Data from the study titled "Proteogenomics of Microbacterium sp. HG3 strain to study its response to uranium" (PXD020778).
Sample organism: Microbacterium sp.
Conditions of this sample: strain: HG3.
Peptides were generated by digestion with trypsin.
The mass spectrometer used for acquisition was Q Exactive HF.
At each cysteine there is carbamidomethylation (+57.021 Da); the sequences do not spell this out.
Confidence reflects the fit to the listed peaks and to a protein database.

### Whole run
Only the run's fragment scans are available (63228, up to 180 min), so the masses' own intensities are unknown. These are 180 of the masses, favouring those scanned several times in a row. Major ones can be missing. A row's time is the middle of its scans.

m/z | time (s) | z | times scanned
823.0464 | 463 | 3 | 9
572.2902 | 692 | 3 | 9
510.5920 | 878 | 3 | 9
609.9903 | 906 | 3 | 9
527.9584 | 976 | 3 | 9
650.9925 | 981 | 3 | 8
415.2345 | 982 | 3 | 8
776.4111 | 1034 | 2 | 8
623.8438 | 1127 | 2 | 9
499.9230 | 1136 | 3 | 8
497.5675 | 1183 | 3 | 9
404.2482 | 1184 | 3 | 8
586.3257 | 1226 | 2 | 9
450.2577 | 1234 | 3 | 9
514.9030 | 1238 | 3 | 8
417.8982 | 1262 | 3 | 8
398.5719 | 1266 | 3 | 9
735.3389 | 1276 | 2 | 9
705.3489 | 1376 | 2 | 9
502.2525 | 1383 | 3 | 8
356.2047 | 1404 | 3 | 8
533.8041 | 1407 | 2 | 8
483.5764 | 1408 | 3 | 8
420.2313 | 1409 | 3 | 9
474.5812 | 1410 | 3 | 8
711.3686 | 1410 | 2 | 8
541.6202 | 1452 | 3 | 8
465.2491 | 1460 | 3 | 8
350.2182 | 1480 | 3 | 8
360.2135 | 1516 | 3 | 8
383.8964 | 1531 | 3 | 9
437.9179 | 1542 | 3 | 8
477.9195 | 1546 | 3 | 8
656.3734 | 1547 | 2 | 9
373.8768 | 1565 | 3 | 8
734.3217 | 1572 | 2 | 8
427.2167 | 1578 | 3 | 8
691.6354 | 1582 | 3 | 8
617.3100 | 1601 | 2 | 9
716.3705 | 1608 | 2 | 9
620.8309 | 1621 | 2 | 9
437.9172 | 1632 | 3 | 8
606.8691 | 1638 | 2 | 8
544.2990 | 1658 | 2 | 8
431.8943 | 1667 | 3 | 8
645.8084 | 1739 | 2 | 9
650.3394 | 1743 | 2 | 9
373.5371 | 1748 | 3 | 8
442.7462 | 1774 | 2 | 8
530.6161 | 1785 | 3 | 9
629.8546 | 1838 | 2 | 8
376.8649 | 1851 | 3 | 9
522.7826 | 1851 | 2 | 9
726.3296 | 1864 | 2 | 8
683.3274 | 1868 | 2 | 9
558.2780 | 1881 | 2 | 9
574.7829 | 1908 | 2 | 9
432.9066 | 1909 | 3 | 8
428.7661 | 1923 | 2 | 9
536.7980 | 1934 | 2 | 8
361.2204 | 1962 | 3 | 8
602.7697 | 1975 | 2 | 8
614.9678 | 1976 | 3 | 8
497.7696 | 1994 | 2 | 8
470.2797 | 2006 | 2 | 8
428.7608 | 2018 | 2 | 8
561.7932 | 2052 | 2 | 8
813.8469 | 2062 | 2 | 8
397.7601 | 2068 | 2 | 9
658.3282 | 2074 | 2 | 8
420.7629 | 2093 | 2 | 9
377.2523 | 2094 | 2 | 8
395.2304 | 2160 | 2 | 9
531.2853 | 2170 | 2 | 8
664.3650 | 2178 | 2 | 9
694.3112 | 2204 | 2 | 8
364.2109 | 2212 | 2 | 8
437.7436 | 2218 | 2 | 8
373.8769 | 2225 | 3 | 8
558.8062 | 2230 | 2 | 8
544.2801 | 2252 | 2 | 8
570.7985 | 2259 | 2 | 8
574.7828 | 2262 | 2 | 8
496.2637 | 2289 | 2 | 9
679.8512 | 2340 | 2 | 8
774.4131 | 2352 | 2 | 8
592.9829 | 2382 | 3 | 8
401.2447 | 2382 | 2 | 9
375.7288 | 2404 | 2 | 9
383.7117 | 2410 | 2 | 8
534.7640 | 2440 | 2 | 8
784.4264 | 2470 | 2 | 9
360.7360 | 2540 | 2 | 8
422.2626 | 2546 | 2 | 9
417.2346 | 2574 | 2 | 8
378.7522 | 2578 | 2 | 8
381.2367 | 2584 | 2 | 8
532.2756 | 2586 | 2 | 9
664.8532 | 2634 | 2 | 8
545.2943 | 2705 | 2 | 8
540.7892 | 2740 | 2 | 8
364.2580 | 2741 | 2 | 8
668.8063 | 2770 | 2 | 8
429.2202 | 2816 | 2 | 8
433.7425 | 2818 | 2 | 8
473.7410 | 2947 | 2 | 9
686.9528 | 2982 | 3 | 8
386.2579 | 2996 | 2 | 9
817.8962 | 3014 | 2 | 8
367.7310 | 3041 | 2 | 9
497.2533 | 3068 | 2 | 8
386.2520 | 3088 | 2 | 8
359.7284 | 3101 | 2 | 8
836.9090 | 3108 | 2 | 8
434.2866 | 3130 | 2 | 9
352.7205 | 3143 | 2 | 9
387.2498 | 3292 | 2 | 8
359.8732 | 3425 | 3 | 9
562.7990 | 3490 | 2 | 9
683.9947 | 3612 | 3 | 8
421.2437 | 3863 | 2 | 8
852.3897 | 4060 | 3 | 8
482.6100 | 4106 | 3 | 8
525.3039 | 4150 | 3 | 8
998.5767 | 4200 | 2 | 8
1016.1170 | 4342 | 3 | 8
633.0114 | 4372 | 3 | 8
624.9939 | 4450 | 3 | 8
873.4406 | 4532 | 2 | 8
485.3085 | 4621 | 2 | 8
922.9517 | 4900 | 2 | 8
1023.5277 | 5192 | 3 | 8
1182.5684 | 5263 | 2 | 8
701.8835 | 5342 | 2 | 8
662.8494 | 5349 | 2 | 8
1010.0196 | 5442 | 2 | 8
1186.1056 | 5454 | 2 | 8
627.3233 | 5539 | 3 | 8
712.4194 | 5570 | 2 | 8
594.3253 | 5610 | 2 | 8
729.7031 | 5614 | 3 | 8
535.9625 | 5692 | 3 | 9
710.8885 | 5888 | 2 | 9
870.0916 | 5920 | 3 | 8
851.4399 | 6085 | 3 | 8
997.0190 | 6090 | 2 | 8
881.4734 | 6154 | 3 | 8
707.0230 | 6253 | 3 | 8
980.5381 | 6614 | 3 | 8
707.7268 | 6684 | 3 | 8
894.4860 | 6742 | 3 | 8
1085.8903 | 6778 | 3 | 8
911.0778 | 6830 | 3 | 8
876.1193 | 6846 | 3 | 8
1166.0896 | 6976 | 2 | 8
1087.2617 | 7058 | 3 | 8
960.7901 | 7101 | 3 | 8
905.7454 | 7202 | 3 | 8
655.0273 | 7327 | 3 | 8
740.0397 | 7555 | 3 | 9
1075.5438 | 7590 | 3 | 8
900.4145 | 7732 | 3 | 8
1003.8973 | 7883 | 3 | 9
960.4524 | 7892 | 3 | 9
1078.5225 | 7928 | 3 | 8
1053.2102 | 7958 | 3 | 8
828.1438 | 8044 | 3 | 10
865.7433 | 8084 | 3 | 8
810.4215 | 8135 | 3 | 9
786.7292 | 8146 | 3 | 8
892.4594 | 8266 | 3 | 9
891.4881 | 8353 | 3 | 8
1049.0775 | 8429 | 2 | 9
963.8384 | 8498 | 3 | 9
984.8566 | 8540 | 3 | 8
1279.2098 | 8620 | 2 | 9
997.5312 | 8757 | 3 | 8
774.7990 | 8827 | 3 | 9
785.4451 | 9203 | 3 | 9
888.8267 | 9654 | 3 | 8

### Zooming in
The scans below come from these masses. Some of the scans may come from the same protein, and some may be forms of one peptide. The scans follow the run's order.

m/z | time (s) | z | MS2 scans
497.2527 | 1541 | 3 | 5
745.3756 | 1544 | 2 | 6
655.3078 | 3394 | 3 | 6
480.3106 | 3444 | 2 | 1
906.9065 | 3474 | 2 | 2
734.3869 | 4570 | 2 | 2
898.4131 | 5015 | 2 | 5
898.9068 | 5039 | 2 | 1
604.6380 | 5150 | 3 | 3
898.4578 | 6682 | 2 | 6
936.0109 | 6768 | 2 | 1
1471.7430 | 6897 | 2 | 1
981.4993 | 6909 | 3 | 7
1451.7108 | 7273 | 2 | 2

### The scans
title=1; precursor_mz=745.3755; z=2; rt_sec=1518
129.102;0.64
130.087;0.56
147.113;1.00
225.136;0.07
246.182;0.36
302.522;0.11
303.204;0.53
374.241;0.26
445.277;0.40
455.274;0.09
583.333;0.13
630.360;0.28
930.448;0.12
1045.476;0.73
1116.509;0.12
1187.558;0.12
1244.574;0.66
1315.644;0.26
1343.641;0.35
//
Fragment assignments:
147.113  y1+
1045.476  b9+
1244.574  b12+
129.102  y1-H2O+
130.087  y1-NH3+
303.204  y3+
445.277  y5+
246.182  y2+
1343.641  b13+
1315.644  y13-H2O+
374.241  y4+
583.333  b5+
1116.509  b10+
930.448  b8+
1187.558  b11+
455.274  b4+
Putative peptide: RGQIQSMEDAAGVK (99%)

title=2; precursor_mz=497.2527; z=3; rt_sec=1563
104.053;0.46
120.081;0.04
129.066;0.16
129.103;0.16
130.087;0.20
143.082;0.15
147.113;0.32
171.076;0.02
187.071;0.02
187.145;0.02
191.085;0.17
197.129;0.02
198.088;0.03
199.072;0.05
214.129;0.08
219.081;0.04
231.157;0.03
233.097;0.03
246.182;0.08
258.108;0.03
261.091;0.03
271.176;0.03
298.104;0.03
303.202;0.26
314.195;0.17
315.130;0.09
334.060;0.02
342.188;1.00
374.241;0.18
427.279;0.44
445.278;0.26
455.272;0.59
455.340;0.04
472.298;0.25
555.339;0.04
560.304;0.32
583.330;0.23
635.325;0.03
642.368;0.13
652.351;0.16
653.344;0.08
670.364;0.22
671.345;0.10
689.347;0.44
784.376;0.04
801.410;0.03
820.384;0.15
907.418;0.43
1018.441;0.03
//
The same neutral mass as scan 1, in a different charge state. Recurring here: that scan's b4+, b5+, y1+, y2+, y3+, y4+ and y5+.
Fragment assignments:
342.188  b3+
455.272  b4+
104.053  Imm-M
689.347  y7+
427.279  a4+
907.418  y9+
147.113  y1+
560.304  y6+
445.278  y5+
303.202  y3+
583.330  b5+
670.364  b6+
130.087  y1-NH3+
374.241  y4+
314.195  a3+
191.085  internal SM-CO
652.351  b6-H2O+
129.066  internal AG
129.103  y1-H2O+
820.384  y8+
143.082  internal AA
642.368  a6+
315.130  internal DAAG
653.344  b6-NH3+
214.129  b2+
246.182  y2+
555.339  a5+
219.081  internal SM
784.376  b7-NH3+
801.410  b7+
261.091  internal ME
258.108  internal DAA
233.097  internal ME-CO
187.071  internal DA
Putative peptide: RGQIQSMEDAAGVK (99%)

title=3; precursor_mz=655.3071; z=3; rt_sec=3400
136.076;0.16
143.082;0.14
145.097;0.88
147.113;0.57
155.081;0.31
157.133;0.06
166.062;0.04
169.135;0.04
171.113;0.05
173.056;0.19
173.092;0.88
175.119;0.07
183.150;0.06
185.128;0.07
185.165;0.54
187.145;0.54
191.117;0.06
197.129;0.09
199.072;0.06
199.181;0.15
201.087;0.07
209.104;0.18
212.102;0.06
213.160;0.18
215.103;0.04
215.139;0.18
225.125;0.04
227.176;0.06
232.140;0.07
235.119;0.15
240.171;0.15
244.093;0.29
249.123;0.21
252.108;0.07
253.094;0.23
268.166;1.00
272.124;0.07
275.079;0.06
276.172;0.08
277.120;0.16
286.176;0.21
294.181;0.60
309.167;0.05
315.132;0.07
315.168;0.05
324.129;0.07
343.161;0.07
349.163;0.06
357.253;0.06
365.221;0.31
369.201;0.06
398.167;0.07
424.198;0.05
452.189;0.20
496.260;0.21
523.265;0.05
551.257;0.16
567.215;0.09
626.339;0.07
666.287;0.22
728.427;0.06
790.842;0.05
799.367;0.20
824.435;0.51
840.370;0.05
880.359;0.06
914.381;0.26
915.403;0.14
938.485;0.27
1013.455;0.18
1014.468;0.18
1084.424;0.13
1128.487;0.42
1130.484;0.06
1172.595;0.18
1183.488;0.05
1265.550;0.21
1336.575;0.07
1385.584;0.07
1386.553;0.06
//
Fragment assignments:
268.166  b3-H2O+
173.092  b2+
145.097  a2+
294.181  y2+
147.113  y1+
187.145  internal TI-CO
185.165  internal IV-CO
1128.487  y10+
155.081  b2-H2O+
365.221  y3+
244.093  internal DGA
253.094  internal HD
496.260  y4+
1265.550  y11+
286.176  b3+
799.367  y7+
173.056  internal DG
215.139  internal TI
1013.455  y9+
209.104  internal AH
213.160  internal IV
143.082  internal AA
197.129  internal TI-H2O
276.172  y2-H2O+
315.132  internal DGAA
324.129  internal AHD
1336.575  y12+
272.124  internal VDG
343.161  internal VDGA
215.103  internal VD
Putative peptide: ATIVDGAAHDVDSSEMAFK (99%)

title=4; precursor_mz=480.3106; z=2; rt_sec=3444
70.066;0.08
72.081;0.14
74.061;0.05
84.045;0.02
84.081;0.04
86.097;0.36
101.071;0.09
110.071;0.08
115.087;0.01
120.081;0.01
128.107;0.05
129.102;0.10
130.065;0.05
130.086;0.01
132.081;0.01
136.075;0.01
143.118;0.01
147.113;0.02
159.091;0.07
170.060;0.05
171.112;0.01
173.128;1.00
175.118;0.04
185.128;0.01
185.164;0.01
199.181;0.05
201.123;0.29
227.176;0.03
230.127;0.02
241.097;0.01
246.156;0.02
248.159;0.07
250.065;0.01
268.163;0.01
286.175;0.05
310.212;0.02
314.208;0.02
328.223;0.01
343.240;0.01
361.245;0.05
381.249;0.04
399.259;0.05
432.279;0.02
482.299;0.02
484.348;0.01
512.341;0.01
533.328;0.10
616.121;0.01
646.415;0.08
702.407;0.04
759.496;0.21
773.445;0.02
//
Fragment assignments:
173.128  a2+
86.097  Imm-L/I
201.123  b2+
759.496  y7+
72.081  Imm-V
129.102  y1-H2O+
533.328  y5+
646.415  y6+
248.159  y2+
399.259  internal LLTA
199.181  internal LL-CO
286.175  internal LTA
74.061  a1+
361.245  y3+
84.081  Imm-K-NH3
227.176  internal LL
147.113  y1+
432.279  y4+
314.208  b3+
310.212  internal LLT-H2O
185.128  internal AL
343.240  y3-H2O+
130.086  y1-NH3+
328.223  internal LLT
268.163  internal LTA-H2O
Putative peptide: TVLLTALTK (99%)

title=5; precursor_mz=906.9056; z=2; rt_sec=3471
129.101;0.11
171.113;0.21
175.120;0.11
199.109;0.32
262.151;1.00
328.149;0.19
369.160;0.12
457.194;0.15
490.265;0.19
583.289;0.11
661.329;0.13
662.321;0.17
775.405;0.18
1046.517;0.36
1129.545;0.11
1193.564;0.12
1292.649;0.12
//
Fragment assignments:
262.151  y2+
1046.517  y10+
199.109  b2+
171.113  a2+
328.149  b3+
490.265  y4+
775.405  y7+
662.321  y6+
457.194  b4+
1193.564  y11+
175.120  y1+
Putative peptide: TPEEYM(ox)GDVIGDLN(deam)SR (99%)

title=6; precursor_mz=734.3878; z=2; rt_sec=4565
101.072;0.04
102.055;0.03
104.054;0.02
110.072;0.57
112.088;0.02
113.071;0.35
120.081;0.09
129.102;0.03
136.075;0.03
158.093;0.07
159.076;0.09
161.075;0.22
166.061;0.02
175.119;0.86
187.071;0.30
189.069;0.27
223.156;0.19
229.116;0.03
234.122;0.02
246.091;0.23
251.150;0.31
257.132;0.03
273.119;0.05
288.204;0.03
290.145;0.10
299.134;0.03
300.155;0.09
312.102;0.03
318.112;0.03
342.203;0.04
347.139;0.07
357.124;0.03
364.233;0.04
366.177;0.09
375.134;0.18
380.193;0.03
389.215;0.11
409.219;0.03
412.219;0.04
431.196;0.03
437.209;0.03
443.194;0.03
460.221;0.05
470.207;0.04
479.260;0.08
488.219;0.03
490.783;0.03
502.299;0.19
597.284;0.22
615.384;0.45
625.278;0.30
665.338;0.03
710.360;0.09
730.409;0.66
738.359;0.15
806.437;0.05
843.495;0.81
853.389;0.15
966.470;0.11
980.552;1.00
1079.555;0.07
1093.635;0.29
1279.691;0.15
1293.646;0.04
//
Fragment assignments:
980.552  y8+
175.119  y1+
843.495  y7+
730.409  y6+
110.072  Imm-H
615.384  y5+
251.150  internal LH
625.278  b6+
187.071  internal GE
1093.635  y9+
189.069  b2+
246.091  b3+
597.284  a6+
161.075  a2+
223.156  internal LH-CO
502.299  y4+
375.134  b4+
853.389  b8+
738.359  b7+
1279.691  y11+
389.215  y3+
966.470  b9+
290.145  y2+
366.177  internal HLD
159.076  internal GE-CO
300.155  internal GEL
479.260  internal LHLD
347.139  a4+
1079.555  b10+
158.093  y1-NH3+
273.119  y2-NH3+
460.221  a5+
364.233  internal LHL
342.203  internal LDI
1293.646  b12+
470.207  b5-H2O+
357.124  b4-H2O+
318.112  internal MGE
431.196  internal MGEL
102.055  Imm-E
490.783  y8++
229.116  internal LD
488.219  b5+
380.193  internal ELH
112.088  Imm-R-NH3
104.054  Imm-M
Putative peptide: GMGELHLDILVDR (99%)

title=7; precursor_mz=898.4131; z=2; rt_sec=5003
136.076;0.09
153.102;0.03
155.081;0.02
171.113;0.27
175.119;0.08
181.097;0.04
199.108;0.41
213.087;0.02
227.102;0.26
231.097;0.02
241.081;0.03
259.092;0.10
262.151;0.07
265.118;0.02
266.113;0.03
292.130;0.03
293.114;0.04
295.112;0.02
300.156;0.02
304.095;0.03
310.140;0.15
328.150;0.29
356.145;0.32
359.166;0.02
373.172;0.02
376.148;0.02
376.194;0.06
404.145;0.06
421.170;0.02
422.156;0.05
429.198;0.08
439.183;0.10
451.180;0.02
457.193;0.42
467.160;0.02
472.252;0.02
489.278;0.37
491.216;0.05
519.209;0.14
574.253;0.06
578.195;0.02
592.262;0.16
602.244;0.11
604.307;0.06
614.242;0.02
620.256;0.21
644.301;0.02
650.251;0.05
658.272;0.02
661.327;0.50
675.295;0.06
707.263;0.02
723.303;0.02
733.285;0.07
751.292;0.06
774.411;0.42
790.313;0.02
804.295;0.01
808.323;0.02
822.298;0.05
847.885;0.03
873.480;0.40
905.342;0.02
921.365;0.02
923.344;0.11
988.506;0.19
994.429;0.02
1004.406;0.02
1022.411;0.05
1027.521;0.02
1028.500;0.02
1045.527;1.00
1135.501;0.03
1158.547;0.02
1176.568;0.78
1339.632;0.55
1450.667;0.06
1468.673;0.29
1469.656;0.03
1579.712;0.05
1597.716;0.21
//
Compared with scan 5, the neutral mass is about 16.99 Da lighter. Recurring here: that scan's b2+, b3+, b4+, y1+ and y2+. Shifted by that mass: that scan's y11+ to 1176.568.
Fragment assignments:
1045.527  y10+
1176.568  y11+
1339.632  y12+
661.327  y6+
774.411  y7+
457.193  b4+
199.108  b2+
873.480  y8+
489.278  y4+
356.145  internal PEE
328.150  b3+
1468.673  y13+
171.113  a2+
227.102  internal PE
620.256  b5+
1597.716  y14+
988.506  y9+
592.262  a5+
310.140  b3-H2O+
519.209  internal PEEY
602.244  b5-H2O+
923.344  b8+
259.092  internal EE
439.183  b4-H2O+
136.076  Imm-Y
429.198  a4+
175.119  y1+
733.285  b6-H2O+
262.151  y2+
376.194  y3+
751.292  b6+
404.145  internal EEY-H2O
1450.667  y13-H2O+
604.307  y5+
1579.712  y14-H2O+
1022.411  b9+
650.251  internal PEEYM
422.156  internal EEY
181.097  b2-H2O+
293.114  internal EY
241.081  internal EE-H2O
304.095  internal MGD
1135.501  b10+
847.885  y15++
265.118  internal EY-CO
467.160  internal YMGD
231.097  internal EE-CO
1004.406  b9-H2O+
359.166  y3-NH3+
905.342  b8-H2O+
790.313  b7-H2O+
723.303  a6+
644.301  y6-NH3+
1028.500  y10-NH3+
1158.547  y11-H2O+
808.323  b7+
295.112  internal YM
300.156  a3+
1027.521  y10-H2O+
472.252  y4-NH3+
Putative peptide: TPEEYMGDVIGDLNSR (99%)

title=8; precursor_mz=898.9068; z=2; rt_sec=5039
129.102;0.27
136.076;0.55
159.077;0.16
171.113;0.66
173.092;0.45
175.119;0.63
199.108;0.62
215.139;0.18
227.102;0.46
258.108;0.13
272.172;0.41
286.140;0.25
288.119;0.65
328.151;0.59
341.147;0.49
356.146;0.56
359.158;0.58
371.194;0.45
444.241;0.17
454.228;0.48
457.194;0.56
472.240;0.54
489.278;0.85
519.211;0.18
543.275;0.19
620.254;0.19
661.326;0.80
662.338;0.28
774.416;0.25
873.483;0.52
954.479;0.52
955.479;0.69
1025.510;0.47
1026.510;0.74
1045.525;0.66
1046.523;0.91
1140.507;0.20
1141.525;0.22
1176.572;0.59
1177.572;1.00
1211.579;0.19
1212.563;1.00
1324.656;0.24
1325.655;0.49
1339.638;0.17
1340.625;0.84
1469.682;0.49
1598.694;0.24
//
Fragment assignments:
1177.572  y11+ isotope
1046.523  y10+ isotope
489.278  y4+
661.326  y6+
1045.525  y10+
171.113  a2+
175.119  y1+
199.108  b2+
1176.572  y11+
328.151  b3+
457.194  b4+
356.146  internal PEE
136.076  Imm-Y
873.483  y8+
286.140  internal IGD
774.416  y7+
620.254  b5+
519.211  internal PEEY
1339.638  y12+
Putative peptide: TPEEYMGDVIGDLNSR selected as M+1 (40%)

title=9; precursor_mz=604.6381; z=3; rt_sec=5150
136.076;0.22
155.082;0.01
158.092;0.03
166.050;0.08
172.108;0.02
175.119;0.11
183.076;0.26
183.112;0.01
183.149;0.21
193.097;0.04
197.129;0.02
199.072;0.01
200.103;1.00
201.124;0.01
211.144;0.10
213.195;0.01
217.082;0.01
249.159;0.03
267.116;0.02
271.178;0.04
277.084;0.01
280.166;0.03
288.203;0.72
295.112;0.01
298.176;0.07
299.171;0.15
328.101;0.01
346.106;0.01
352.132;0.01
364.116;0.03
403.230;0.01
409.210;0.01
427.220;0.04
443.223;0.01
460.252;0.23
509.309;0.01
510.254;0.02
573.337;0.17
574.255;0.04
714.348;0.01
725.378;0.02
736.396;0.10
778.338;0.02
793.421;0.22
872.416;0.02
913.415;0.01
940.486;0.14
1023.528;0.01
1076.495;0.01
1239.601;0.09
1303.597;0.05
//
Fragment assignments:
200.103  b2+
288.203  y2+
183.076  b2-NH3+
460.252  y4+
136.076  Imm-Y
793.421  y7+
183.149  internal PL-CO
573.337  y5+
299.171  b3+
940.486  y8+
175.119  y1+
211.144  internal PL
736.396  y6+
1239.601  y11-CH4SO+
298.176  internal PLS
1303.597  y11+
427.220  internal PLSE
271.178  a3+
574.255  internal PLSEM(ox)
158.092  y1-NH3+
364.116  internal SEM(ox)
280.166  internal PLS-H2O
172.108  a2+
197.129  internal VP
872.416  b8+
267.116  internal M(ox)F-CO
725.378  b7+
443.223  y4-NH3+
1023.528  y9-CH4SO+
295.112  internal M(ox)F
346.106  internal SEM(ox)-H2O
403.230  y3+
201.124  internal LS
352.132  internal M(ox)FG
217.082  internal SE
183.112  internal LS-H2O
199.072  internal SE-H2O
509.309  b5+
277.084  internal EM(ox)
Putative peptide: AQVPLSEM(ox)FGYIGDLR (99%)

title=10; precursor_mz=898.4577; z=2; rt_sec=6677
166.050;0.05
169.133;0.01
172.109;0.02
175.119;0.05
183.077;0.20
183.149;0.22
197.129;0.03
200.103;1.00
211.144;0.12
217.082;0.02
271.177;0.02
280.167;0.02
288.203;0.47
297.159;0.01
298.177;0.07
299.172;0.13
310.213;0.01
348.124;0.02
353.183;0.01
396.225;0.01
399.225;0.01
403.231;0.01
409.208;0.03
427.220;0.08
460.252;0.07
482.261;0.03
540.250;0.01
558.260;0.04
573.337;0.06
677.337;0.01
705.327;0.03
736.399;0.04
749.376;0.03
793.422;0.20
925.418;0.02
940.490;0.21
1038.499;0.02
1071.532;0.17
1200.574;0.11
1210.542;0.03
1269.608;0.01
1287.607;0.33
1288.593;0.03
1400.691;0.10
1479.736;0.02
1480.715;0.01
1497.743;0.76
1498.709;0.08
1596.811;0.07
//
Relative to scan 9, this peptide measures about 15.99 Da lighter. Recurring here: scan 9's y1+, y2+, y3+, y4+, y5+, y6+, y7+ and y8+. Moved by the same mass: scan 9's y11+ to 1287.607.
Fragment assignments:
200.103  b2+
1497.743  y13+
288.203  y2+
1287.607  y11+
183.149  internal PL-CO
940.490  y8+
183.077  b2-NH3+
793.422  y7+
1071.532  y9+
299.172  b3+
211.144  internal PL
1200.574  y10+
1400.691  y12+
427.220  internal PLSE
460.252  y4+
298.177  internal PLS
1596.811  y14+
573.337  y5+
175.119  y1+
558.260  internal PLSEM
736.399  y6+
749.376  y13++
197.129  internal VP
705.327  internal PLSEMF
172.109  a2+
1479.736  y13-H2O+
280.167  internal PLS-H2O
348.124  internal SEM
271.177  a3+
217.082  internal SE
403.231  y3+
399.225  internal IGDL
169.133  internal VP-CO
310.213  internal VPL
396.225  b4+
1480.715  y13-NH3+
Putative peptide: AQVPLSEMFGYIGDLR (99%)

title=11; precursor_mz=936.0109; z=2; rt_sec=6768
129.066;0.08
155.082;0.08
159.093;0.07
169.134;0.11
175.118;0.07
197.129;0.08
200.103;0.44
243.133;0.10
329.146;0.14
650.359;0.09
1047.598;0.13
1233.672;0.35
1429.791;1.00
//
Fragment assignments:
1429.791  y13+
200.103  b3+
1233.672  y11+
1047.598  y10+
169.134  internal PV-CO
243.133  internal LE
650.359  y6+
197.129  internal PV
129.066  b2+
159.093  Imm-W
175.118  y1+
Putative peptide: GAALEPVWLNGIGGLTFR (90%)

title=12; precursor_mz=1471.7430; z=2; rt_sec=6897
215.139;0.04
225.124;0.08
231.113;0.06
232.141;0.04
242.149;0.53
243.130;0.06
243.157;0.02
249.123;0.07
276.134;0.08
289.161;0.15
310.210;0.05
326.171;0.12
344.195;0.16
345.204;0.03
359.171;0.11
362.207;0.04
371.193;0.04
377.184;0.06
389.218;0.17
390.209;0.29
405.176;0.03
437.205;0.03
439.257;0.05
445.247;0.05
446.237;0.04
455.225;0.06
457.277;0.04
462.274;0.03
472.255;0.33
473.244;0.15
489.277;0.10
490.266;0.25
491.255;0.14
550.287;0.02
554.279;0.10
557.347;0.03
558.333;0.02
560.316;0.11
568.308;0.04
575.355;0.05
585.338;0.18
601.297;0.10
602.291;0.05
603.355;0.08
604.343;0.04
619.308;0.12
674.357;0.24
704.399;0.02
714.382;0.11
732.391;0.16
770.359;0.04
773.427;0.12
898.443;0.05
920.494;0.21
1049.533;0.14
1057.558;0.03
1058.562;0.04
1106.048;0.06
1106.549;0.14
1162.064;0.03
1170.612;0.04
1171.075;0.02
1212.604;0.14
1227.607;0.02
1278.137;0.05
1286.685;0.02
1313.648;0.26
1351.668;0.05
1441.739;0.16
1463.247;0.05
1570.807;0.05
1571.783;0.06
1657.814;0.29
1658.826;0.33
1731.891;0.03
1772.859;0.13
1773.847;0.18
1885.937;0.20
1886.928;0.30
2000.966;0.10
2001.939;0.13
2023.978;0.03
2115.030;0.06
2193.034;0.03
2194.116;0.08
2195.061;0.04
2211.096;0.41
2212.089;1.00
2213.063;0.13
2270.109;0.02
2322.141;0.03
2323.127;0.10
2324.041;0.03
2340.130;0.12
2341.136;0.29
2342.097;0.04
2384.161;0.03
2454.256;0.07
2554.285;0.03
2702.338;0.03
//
Fragment assignments:
2212.089  y20+ isotope
242.149  b2+
2211.096  y20+
472.255  b4-H2O+
1658.826  y15+ isotope
1886.928  y17+ isotope
1657.814  y15+
2341.136  y21+ isotope
390.209  y4+
1313.648  y12+
490.266  b4+
674.357  y7+
920.494  y9+
1885.937  y17+
585.338  b5-H2O+
389.218  b3+
344.195  internal FTI-H2O
732.391  b6+
1441.739  y13+
289.161  y3+
473.244  b4-NH3+
1212.604  y11+
1106.549  y20++ isotope
1049.533  y10+
1772.859  y16+
773.427  y8+
2340.130  y21+
326.171  internal PLD
560.316  y6+
714.382  b6-H2O+
359.171  internal QFT-H2O
489.277  y5+
2000.966  y18+
2323.127  y21-NH3+
554.279  internal PLDLD
603.355  b5+
276.134  internal QF
225.124  b2-NH3+
249.123  internal FT
377.184  internal QFT
1106.048  y20++
231.113  internal FT-H2O
1463.247  prec-NH3++
1570.807  y14+
575.355  a5+
439.257  internal PLDL
232.141  y2+
215.139  internal TI
1058.562  b9+ isotope
362.207  internal FTI
2554.285  y23+
1162.064  y21-NH3++
2322.141  y21-H2O+
462.274  a4+
1057.558  b9+
704.399  a6+
1227.607  b21++
Putative peptide: IQFTIEPLDLDSEKTYEFVNAVTGGR (99%)

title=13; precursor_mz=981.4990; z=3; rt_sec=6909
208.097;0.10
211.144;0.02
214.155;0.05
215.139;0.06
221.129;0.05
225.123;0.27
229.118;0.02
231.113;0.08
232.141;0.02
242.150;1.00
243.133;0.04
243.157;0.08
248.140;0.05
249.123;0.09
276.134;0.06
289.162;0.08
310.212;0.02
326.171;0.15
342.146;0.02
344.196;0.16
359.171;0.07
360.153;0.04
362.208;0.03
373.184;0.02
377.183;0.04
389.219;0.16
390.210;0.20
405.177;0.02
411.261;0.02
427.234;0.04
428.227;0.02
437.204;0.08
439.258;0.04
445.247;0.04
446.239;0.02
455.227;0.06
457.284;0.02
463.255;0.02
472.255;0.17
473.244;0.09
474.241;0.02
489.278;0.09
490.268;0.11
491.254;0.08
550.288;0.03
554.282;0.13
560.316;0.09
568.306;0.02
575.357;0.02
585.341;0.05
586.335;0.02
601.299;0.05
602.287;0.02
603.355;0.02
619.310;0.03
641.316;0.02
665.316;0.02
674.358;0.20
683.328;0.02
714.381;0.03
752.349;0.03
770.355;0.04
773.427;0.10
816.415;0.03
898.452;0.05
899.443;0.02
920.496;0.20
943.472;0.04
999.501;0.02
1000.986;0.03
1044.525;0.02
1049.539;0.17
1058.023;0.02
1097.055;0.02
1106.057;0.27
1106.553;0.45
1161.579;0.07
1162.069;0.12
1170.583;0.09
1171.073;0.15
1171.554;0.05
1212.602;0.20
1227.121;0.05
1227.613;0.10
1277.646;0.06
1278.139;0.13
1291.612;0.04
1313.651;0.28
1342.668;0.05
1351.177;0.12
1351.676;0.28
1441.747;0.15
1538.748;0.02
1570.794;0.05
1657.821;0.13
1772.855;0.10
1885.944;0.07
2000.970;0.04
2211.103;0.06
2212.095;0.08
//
Same neutral mass as scan 12, at another charge and at about the same time. Shared peaks include that scan's y13+, y14+, y15+, y16+, y17+, y18+, y20+ and y20++.
Fragment assignments:
242.150  b2+
1106.553  y20++ isotope
1313.651  y12+
1351.676  y24++ isotope
225.123  b2-NH3+
1106.057  y20++
920.496  y9+
674.358  y7+
390.210  y4+
1212.602  y11+
472.255  b4-H2O+
1049.539  y10+
344.196  internal FTI-H2O
389.219  b3+
326.171  internal PLD
1441.747  y13+
1278.139  y23++ isotope
1657.821  y15+
554.282  internal PLDLD
1351.177  y24++
1162.069  y21-NH3++
490.268  b4+
773.427  y8+
1772.855  y16+
1227.613  b21++
473.244  b4-NH3+
1170.583  y21++
489.278  y5+
249.123  internal FT
560.316  y6+
2212.095  y20+ isotope
491.254  internal FTIE
289.162  y3+
231.113  internal FT-H2O
1885.944  y17+
1161.579  y21-H2O++
359.171  internal QFT-H2O
215.139  internal TI
1277.646  y23++
276.134  internal QF
2211.103  y20+
1342.668  y24-NH3++
1227.121  y22++
214.155  a2+
585.341  b5-H2O+
1570.794  y14+
221.129  internal FT-CO
248.140  internal QF-CO
377.183  internal QFT
943.472  y17++
439.258  internal PLDL
2000.970  y18+
243.133  internal IE
1000.986  y18++
362.208  internal FTI
714.381  b6-H2O+
1097.055  y20-H2O++
229.118  internal LD
603.355  b5+
373.184  y4-NH3+
211.144  internal PL
641.316  internal PLDLDS
232.141  y2+
575.357  a5+
Putative peptide: IQFTIEPLDLDSEKTYEFVNAVTGGR (99%)

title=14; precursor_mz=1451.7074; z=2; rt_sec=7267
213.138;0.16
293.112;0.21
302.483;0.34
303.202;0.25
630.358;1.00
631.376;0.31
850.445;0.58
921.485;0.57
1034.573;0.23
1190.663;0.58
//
Fragment assignments:
630.358  y6+
850.445  y8+
1190.663  y12+
921.485  y9+
303.202  y3+
1034.573  y10+
293.112  b2+
Putative peptide: EYIGSIDAGFQDAMN(deam)VGVLAGYPMVGVK (45%); EYIGSIDAGFQDAMNVGVLAGYPMVGVK selected as M+1 (30%); EYIGSIDAGFQ(deam)DAMNVGVLAGYPMVGVK (15%)

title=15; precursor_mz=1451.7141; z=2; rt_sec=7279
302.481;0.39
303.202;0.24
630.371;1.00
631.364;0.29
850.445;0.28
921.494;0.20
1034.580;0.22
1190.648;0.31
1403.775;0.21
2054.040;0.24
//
Fragment assignments:
630.371  y6+
1190.648  y12+
850.445  y8+
303.202  y3+
1034.580  y10+
1403.775  y14+
921.494  y9+
Putative peptide: EYIGSIDAGFQDAMNVGVLAGYPMVGVK selected as M+1 (85%)

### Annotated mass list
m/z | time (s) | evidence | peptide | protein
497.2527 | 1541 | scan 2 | RGQIQSMEDAAGVK | fusA
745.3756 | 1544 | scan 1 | RGQIQSMEDAAGVK | fusA
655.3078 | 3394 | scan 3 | ATIVDGAAHDVDSSEMAFK | fusA
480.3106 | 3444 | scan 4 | TVLLTALTK | DUF3516 domain-containing protein (A0AAD3X240)
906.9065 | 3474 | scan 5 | TPEEYM(ox)GDVIGDLN(deam)SR | fusA
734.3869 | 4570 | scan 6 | GMGELHLDILVDR | fusA
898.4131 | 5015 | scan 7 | TPEEYMGDVIGDLNSR | fusA
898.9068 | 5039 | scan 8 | TPEEYMGDVIGDLNSR selected as M+1 (only a guess) | fusA, if the peptide is right
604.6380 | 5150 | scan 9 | AQVPLSEM(ox)FGYIGDLR | fusA
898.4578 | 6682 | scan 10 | AQVPLSEMFGYIGDLR | fusA
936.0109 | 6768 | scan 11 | GAALEPVWLNGIGGLTFR | -
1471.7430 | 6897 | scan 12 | IQFTIEPLDLDSEKTYEFVNAVTGGR | fusA
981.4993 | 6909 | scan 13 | IQFTIEPLDLDSEKTYEFVNAVTGGR | fusA
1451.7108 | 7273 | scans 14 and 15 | EYIGSIDAGFQDAMNVGVLAGYPMVGVK selected as M+1 | fusA

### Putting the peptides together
- Scans 1, 2, 3, 5, 6, 7, 9, 10, 12, 13, 14 and 15: 7 peptides of Elongation factor G (fusA, A0A4Y4B0X9, Microbacterium maritypicum). These scans cover residues 460-472, 518-543, 547-593, 622-651 and 655-670 of its 704 residues. Scan 8 may belong here too.